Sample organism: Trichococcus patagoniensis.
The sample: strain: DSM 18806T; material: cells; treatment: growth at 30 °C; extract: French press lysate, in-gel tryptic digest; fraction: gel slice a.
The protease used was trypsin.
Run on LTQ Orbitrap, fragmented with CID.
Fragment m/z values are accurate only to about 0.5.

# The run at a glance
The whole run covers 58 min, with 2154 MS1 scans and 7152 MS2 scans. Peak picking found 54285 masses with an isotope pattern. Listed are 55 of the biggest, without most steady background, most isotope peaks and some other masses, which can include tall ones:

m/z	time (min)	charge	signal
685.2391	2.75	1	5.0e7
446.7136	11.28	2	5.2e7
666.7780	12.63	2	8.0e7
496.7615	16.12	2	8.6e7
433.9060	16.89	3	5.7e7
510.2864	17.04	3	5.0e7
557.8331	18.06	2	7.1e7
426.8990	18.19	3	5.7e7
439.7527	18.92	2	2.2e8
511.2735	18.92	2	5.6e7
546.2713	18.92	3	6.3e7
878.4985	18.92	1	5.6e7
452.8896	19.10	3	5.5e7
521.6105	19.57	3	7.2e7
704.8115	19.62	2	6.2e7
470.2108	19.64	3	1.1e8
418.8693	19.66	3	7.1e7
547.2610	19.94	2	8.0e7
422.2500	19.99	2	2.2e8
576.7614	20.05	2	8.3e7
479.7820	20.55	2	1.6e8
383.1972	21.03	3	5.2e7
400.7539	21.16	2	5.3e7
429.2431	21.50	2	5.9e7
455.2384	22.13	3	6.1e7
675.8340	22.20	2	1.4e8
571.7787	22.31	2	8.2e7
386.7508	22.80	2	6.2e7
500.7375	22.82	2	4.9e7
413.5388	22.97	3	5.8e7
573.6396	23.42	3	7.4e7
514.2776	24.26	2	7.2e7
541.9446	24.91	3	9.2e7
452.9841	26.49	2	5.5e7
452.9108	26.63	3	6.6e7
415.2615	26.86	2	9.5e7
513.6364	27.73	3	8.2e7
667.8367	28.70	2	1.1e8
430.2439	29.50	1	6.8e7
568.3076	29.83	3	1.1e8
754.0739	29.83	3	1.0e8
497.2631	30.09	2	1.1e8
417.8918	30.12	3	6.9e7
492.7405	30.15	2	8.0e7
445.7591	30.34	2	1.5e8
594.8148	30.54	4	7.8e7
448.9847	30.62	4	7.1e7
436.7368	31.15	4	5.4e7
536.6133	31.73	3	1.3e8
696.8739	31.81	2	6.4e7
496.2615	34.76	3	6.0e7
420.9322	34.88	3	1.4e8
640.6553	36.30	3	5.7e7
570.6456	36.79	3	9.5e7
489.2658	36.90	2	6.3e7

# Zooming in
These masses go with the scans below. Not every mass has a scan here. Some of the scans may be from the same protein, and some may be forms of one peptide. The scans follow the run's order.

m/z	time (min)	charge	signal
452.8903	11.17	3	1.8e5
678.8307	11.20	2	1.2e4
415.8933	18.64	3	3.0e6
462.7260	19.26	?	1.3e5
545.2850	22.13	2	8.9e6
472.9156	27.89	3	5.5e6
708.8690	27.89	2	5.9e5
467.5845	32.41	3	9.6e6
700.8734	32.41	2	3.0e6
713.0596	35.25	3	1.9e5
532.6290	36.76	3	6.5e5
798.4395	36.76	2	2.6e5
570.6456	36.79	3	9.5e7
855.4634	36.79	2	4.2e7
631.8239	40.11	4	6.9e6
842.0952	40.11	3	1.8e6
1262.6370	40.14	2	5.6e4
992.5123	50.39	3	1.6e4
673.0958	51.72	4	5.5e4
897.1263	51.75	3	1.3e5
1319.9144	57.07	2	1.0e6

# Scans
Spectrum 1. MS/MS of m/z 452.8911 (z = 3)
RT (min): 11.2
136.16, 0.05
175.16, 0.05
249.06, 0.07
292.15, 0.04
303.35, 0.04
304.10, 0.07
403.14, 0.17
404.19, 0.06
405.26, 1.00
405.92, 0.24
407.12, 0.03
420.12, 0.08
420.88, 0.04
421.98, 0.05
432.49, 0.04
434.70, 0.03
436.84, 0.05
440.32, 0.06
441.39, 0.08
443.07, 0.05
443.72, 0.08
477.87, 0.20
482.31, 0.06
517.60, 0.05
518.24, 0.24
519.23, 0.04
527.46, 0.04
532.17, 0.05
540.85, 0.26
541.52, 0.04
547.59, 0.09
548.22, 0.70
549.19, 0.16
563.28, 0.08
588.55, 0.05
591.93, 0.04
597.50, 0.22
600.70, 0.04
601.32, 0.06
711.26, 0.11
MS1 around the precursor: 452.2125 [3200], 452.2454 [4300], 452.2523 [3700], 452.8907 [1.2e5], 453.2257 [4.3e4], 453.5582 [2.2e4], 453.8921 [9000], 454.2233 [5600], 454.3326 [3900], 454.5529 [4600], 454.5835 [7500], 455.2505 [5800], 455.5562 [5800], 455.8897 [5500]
Shortlist:
1. YLRDM[Dioxidation]KDVER (fairly high)
Source protein: Aldehyde-alcohol dehydrogenase (C8U37_1337, A0A2T5I843)
Assignments:
175.16	y1
304.10	y2
403.14	y3
518.24	y4
540.85	y8 2+
597.50	y9 2+
548.22	b4
711.26	b5
420.12	b6 2+
477.87	b7 2+
249.06	a2
405.26	a3 or y6 2+
404.19	y3 13C
519.23	y4 13C
549.19	b4 13C

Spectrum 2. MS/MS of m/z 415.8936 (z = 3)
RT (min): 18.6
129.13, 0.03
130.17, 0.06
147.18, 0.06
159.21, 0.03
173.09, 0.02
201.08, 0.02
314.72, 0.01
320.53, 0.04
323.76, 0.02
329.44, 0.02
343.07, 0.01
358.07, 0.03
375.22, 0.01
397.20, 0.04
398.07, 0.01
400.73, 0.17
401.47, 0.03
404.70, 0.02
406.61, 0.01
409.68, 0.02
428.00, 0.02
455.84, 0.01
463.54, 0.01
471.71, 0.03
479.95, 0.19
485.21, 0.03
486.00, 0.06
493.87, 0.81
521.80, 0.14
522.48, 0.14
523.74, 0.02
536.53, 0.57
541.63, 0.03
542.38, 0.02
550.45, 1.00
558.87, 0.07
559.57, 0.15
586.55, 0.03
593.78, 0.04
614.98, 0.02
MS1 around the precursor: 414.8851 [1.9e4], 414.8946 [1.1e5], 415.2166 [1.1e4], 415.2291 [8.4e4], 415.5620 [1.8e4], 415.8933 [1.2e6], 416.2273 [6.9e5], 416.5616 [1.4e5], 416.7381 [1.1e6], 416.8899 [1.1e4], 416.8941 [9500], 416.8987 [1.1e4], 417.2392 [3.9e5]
Shortlist:
1. RRNNMQWIK (very low)
Source protein: Aldehyde-alcohol dehydrogenase (C8U37_1337, A0A2T5I843), if the peptide is right
Assignments:
147.18	y1
400.73	b6 2+
493.87	b7 2+
550.45	b8 2+
130.17	y1-NH3
159.21	W immonium

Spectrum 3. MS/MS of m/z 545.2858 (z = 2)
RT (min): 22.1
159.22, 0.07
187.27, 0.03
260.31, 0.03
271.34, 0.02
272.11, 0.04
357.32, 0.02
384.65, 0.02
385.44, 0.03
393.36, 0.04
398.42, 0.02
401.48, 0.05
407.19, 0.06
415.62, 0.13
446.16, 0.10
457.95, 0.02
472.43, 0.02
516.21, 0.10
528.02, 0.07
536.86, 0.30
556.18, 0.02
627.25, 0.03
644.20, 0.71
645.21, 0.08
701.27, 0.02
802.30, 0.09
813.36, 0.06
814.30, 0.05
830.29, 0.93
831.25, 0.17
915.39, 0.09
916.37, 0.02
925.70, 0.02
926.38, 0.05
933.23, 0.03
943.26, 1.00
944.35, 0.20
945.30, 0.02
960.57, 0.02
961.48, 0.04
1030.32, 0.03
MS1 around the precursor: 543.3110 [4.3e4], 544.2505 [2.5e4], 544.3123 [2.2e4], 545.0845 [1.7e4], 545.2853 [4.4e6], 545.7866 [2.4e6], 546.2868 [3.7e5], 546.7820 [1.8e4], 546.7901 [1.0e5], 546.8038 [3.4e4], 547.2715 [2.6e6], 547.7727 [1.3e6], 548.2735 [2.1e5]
Shortlist:
1. RNNMQWIK (high)
Source protein: Aldehyde-alcohol dehydrogenase (C8U37_1337, A0A2T5I843)
Assignments:
260.31	y2
446.16	y3
933.23	y7
516.21	b4
644.20	b5
830.29	b6
415.62	b6 2+
943.26	b7
627.25	b5-NH3
813.36	b6-NH3
926.38	b7-NH3
802.30	y6-NH3 or a6
915.39	a7 or y7-H2O
159.22	W immonium
645.21	b5 13C
831.25	b6 13C
944.35	b7 13C

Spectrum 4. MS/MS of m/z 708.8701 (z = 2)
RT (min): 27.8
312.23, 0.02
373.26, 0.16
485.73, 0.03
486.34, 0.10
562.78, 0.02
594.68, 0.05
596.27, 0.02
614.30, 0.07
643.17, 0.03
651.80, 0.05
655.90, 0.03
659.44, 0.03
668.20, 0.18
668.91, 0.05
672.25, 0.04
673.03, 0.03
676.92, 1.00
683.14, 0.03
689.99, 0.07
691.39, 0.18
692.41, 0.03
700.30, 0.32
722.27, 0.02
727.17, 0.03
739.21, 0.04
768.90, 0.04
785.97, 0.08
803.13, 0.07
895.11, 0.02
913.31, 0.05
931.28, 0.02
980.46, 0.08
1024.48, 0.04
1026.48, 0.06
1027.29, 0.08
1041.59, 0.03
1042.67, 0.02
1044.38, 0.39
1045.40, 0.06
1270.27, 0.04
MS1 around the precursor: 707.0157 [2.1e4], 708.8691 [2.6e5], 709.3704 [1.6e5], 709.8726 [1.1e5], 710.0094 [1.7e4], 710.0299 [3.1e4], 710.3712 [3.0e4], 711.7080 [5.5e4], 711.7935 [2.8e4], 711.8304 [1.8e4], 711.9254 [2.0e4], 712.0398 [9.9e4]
Shortlist:
1. NNM[Oxidation]QWIKLPEK (high)
Source protein: Aldehyde-alcohol dehydrogenase (C8U37_1337, A0A2T5I843)
Assignments:
373.26	y3
486.34	y4
614.30	y5
727.17	y6
1041.59	y8
594.68	y9 2+
651.80	y10 2+
689.99	b5
803.13	b6
931.28	b7
1044.38	b8
1270.27	b10
596.27	y5-H2O
895.11	y7-H2O
1024.48	y8-NH3
672.25	b5-H2O
785.97	b6-NH3
1026.48	b8-H2O
1027.29	b8-NH3
1042.67	y8 13C
1045.40	b8 13C

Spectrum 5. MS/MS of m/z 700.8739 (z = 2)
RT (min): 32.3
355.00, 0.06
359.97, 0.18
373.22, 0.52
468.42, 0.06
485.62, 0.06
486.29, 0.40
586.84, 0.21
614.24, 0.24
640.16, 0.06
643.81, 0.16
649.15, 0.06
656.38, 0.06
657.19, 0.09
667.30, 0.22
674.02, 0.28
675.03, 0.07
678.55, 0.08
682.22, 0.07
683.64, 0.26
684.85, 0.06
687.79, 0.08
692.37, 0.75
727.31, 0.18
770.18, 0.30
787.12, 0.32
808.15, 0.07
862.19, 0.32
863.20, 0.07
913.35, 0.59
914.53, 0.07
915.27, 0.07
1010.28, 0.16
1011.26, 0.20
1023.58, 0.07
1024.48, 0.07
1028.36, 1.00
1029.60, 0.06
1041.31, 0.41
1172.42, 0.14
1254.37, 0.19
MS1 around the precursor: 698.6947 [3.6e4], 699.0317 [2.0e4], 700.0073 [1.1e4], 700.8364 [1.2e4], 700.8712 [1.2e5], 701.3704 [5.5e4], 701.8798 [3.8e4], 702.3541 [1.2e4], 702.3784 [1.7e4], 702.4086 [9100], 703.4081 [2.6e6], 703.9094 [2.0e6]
Against scan 4, the neutral mass is about 15.99 Da lighter. Recurring here: that scan's y3, y4, y5, y6 and y8. Shifted by that mass: that scan's b5 to 674.02, b6 to 787.12, b7 to 915.27, b8 to 1028.36, b10 to 1254.37.
Shortlist:
1. NNMQWIKLPEK (high)
Source protein: Aldehyde-alcohol dehydrogenase (C8U37_1337, A0A2T5I843)
Assignments:
373.22	y3
486.29	y4
614.24	y5
727.31	y6
913.35	y7
1041.31	y8
1172.42	y9
586.84	y9 2+
643.81	y10 2+
359.97	b3
674.02	b5
787.12	b6
915.27	b7
1028.36	b8
1254.37	b10
355.00	y3-H2O
1023.58	y8-H2O
657.19	b5-NH3
770.18	b6-NH3
1010.28	b8-H2O
1011.26	b8-NH3
675.03	b5 13C
914.53	y7 13C

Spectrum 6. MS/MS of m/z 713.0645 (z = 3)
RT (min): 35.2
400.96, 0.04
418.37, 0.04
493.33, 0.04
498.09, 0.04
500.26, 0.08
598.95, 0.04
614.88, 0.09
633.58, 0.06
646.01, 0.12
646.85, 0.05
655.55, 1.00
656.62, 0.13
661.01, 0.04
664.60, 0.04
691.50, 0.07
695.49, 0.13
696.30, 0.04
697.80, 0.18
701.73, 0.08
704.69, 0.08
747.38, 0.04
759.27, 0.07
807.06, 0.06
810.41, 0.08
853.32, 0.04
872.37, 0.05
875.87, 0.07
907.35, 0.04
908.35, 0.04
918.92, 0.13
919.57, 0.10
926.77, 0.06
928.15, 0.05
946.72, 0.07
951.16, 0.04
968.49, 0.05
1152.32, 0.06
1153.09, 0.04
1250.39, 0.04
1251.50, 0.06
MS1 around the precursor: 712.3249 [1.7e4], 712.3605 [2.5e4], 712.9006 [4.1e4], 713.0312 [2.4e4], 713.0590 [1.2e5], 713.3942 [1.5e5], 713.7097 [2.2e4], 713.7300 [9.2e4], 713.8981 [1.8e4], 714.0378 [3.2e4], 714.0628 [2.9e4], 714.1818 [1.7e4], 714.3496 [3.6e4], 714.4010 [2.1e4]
Shortlist:
1. NSVSHNVS[Formyl]ALDLLNVKTVAK (very low)
Source protein: Aldehyde-alcohol dehydrogenase (C8U37_1337, A0A2T5I843), if the peptide is right
Assignments:
759.27	y7
872.37	y8
493.33	y9 2+
807.06	y15 2+
918.92	y17 2+
646.01	y18 3+
853.32	b8
1152.32	b11

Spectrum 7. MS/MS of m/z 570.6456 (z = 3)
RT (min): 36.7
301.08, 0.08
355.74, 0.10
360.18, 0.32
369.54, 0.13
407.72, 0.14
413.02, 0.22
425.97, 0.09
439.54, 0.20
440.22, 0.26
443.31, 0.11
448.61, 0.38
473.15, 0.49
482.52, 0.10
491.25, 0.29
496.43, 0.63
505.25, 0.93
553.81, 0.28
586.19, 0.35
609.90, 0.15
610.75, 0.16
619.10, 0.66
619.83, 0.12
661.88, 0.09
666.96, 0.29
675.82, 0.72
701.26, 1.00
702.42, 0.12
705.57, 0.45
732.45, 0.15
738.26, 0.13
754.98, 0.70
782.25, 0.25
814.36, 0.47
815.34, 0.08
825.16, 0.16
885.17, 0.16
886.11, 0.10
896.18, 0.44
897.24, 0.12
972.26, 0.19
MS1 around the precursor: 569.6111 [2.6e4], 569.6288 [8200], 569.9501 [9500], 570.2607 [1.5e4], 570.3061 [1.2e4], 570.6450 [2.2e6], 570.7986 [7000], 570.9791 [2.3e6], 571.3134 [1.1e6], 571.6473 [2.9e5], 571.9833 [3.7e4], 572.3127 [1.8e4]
Shortlist:
1. NSVSHNVSALDLLNVK (high)
Source protein: Aldehyde-alcohol dehydrogenase (C8U37_1337, A0A2T5I843)
Assignments:
360.18	y3
473.15	y4
586.19	y5
701.26	y6
814.36	y7
407.72	y7 2+
443.31	y8 2+
972.26	y9
661.88	y12 2+
705.57	y13 2+
754.98	y14 2+
301.08	b3
738.26	b7
369.54	b7 2+
825.16	b8
413.02	b8 2+
896.18	b9
448.61	b9 2+
505.25	b10 2+
619.10	b12 2+
675.82	b13 2+
782.25	b15 2+
439.54	b9-H2O 2+
553.81	b11-H2O 2+
702.42	y6 13C
815.34	y7 13C
897.24	b9 13C

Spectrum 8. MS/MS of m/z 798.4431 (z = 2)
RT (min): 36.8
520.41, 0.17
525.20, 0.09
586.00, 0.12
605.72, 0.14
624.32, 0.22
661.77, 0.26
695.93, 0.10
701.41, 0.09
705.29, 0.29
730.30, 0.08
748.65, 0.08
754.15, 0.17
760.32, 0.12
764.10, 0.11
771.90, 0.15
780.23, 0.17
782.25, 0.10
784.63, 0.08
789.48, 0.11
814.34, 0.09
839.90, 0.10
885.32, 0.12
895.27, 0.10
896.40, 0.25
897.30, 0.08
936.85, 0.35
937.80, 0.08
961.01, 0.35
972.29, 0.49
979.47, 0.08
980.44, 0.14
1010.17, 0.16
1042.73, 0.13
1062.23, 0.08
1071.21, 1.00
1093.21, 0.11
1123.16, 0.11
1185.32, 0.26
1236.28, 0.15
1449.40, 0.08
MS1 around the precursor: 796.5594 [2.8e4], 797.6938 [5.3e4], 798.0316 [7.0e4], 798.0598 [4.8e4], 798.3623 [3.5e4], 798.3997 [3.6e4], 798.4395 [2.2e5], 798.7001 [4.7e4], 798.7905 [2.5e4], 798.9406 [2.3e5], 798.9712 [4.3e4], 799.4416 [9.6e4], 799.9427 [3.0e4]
Compared with scan 7, this peptide measures about 114.04 Da lighter. The two peak together, so the shorter may have broken off the longer in the ion source. Recurring here: scan 7's y5, y7, y9, y12 2+ and y13 2+. Shifted by that mass: that scan's b9 to 782.25 (b8 here).
Shortlist:
1. SVSHNVSALDLLNVK (high)
Source protein: Aldehyde-alcohol dehydrogenase (C8U37_1337, A0A2T5I843)
Assignments:
586.00	y5
814.34	y7
885.32	y8
972.29	y9
1071.21	y10
1185.32	y11
661.77	y12 2+
705.29	y13 2+
782.25	b8
895.27	b9
1010.17	b10
1123.16	b11
1236.28	b12
1449.40	b14
764.10	b8-H2O

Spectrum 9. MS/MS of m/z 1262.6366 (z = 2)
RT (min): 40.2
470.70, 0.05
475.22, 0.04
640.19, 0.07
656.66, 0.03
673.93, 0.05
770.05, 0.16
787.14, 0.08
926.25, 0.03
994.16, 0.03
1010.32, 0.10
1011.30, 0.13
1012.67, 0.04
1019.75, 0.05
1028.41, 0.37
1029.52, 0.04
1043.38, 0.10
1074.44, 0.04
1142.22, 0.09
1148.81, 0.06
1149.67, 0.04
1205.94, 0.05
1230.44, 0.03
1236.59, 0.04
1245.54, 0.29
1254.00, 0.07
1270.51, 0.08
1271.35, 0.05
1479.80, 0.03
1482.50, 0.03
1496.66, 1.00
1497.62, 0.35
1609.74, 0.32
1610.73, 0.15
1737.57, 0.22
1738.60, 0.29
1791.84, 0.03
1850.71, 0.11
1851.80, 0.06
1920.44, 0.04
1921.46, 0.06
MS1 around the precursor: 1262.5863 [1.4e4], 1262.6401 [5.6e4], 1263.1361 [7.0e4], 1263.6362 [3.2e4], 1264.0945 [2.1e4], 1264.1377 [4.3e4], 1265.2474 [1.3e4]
Against scan 5, this peptide measures about 1123.53 Da heavier. Recurring here: that scan's b5, b6 and b8. Shifted by that mass, divided by the ion's charge: that scan's y3 to 1496.66 (y12 here), y4 to 1609.74 (y13 here), y5 to 1737.57 (y14 here), y6 to 1850.71 (y15 here), y9 2+ to 1148.81 (y18 2+ here).
Shortlist:
1. NNMQWIKLPEKVYFEENSVR (high)
Source protein: Aldehyde-alcohol dehydrogenase (C8U37_1337, A0A2T5I843)
Assignments:
475.22	y4
1043.38	y8
1142.22	y9
1270.51	y10
1496.66	y12
1609.74	y13
1737.57	y14
1850.71	y15
1148.81	y18 2+
673.93	b5
787.14	b6
1028.41	b8
1791.84	b14
770.05	b6-NH3
1010.32	b8-H2O
1011.30	b8-NH3
1236.59	b10-H2O
1029.52	b8 13C
1271.35	y10 13C
1497.62	y12 13C
1610.73	y13 13C
1851.80	y15 13C

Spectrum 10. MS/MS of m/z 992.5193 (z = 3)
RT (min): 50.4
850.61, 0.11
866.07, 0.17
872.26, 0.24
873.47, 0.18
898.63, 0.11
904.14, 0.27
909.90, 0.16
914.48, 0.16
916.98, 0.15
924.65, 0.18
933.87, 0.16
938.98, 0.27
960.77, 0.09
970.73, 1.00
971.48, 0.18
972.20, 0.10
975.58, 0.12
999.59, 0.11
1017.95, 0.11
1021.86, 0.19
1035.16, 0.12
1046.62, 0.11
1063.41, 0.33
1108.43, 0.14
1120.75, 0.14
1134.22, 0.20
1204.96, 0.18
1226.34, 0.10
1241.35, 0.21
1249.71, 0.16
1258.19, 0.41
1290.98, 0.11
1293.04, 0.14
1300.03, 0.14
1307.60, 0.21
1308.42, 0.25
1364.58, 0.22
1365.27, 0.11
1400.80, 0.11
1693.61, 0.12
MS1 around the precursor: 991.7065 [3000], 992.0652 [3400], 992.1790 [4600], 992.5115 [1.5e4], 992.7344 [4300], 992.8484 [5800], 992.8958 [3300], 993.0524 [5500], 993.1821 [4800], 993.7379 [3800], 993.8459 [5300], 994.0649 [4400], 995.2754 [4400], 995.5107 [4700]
Shortlist:
1. VFIVC[Carbamidomethyl]DDGM[Oxidation]VKFGYVDVVIEQLKQR selected as M+2 (fairly high)
Source protein: Aldehyde-alcohol dehydrogenase (C8U37_1337, A0A2T5I843)
Assignments:
914.48	y7
1063.41	y18 2+
1120.75	y19 2+
1258.19	y21 2+
1307.60	y22 2+
872.26	y22 3+
1364.58	y23 2+
972.20	b17-H2O 2+

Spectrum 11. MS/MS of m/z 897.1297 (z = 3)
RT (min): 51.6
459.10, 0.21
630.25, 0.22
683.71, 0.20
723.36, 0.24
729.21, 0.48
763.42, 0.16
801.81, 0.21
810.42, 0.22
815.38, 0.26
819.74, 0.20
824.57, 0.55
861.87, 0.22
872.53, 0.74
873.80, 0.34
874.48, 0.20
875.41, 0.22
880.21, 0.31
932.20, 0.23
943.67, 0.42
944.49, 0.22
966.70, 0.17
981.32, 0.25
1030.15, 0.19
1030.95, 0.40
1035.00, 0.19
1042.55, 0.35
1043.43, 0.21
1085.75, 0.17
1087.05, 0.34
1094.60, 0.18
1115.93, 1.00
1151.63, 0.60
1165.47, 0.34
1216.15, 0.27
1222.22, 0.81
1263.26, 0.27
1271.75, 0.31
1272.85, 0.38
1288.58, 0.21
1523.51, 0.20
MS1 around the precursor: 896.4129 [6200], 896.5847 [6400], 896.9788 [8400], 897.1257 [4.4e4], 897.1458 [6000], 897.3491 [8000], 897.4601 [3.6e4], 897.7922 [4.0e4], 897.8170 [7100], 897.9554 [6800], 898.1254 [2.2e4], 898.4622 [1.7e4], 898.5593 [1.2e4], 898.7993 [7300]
Shortlist:
1. VFIVC[Carbamidomethyl]DDGM[Oxidation]VKFGYVDVVIEQLK (fairly high)
Source protein: Aldehyde-alcohol dehydrogenase (C8U37_1337, A0A2T5I843)
Assignments:
630.25	y5
729.21	y6
943.67	y8
1042.55	y9
1115.93	y19 2+
1165.47	y20 2+
1222.22	y21 2+
459.10	b4
824.57	b14 2+
873.80	b15 2+
981.32	b17 2+
1030.95	b18 2+
1087.05	b19 2+
1151.63	b20 2+
1263.26	b22-H2O 2+
815.38	b14-H2O 2+ or y21 3+
944.49	y8 13C
1043.43	y9 13C

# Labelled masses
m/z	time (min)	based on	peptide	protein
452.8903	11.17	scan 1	YLRDM[Dioxidation]KDVER	Aldehyde-alcohol dehydrogenase (A0A2T5I843)
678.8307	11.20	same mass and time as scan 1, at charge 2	YLRDM[Dioxidation]KDVER	Aldehyde-alcohol dehydrogenase (A0A2T5I843)
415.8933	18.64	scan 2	RRNNMQWIK (only a guess)	Aldehyde-alcohol dehydrogenase (A0A2T5I843), if the peptide is right
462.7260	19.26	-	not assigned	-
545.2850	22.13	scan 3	RNNMQWIK	Aldehyde-alcohol dehydrogenase (A0A2T5I843)
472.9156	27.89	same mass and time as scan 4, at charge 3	NNM[Oxidation]QWIKLPEK	Aldehyde-alcohol dehydrogenase (A0A2T5I843)
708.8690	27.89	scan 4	NNM[Oxidation]QWIKLPEK	Aldehyde-alcohol dehydrogenase (A0A2T5I843)
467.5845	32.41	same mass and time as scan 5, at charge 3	NNMQWIKLPEK	Aldehyde-alcohol dehydrogenase (A0A2T5I843)
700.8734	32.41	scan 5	NNMQWIKLPEK	Aldehyde-alcohol dehydrogenase (A0A2T5I843)
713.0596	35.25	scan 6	NSVSHNVS[Formyl]ALDLLNVKTVAK (only a guess)	Aldehyde-alcohol dehydrogenase (A0A2T5I843), if the peptide is right
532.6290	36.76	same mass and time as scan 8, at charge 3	SVSHNVSALDLLNVK	Aldehyde-alcohol dehydrogenase (A0A2T5I843)
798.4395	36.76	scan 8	SVSHNVSALDLLNVK	Aldehyde-alcohol dehydrogenase (A0A2T5I843)
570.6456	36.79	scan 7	NSVSHNVSALDLLNVK	Aldehyde-alcohol dehydrogenase (A0A2T5I843)
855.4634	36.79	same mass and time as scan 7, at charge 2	NSVSHNVSALDLLNVK	Aldehyde-alcohol dehydrogenase (A0A2T5I843)
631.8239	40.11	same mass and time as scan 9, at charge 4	NNMQWIKLPEKVYFEENSVR	Aldehyde-alcohol dehydrogenase (A0A2T5I843)
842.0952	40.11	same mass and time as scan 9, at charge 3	NNMQWIKLPEKVYFEENSVR	Aldehyde-alcohol dehydrogenase (A0A2T5I843)
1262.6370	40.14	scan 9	NNMQWIKLPEKVYFEENSVR	Aldehyde-alcohol dehydrogenase (A0A2T5I843)
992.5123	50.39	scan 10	VFIVC[Carbamidomethyl]DDGM[Oxidation]VKFGYVDVVIEQLKQR selected as M+2	Aldehyde-alcohol dehydrogenase (A0A2T5I843)
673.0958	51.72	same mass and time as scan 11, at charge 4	VFIVC[Carbamidomethyl]DDGM[Oxidation]VKFGYVDVVIEQLK	Aldehyde-alcohol dehydrogenase (A0A2T5I843)
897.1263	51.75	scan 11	VFIVC[Carbamidomethyl]DDGM[Oxidation]VKFGYVDVVIEQLK	Aldehyde-alcohol dehydrogenase (A0A2T5I843)
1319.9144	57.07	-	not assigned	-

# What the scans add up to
- Scans 1, 3, 4, 5, 7, 8, 9, 10 and 11: 8 peptides of Aldehyde-alcohol dehydrogenase (C8U37_1337, A0A2T5I843). These scans cover residues 437-452 and 458-513 of its 867 residues. Scans 2 and 6 may belong here too.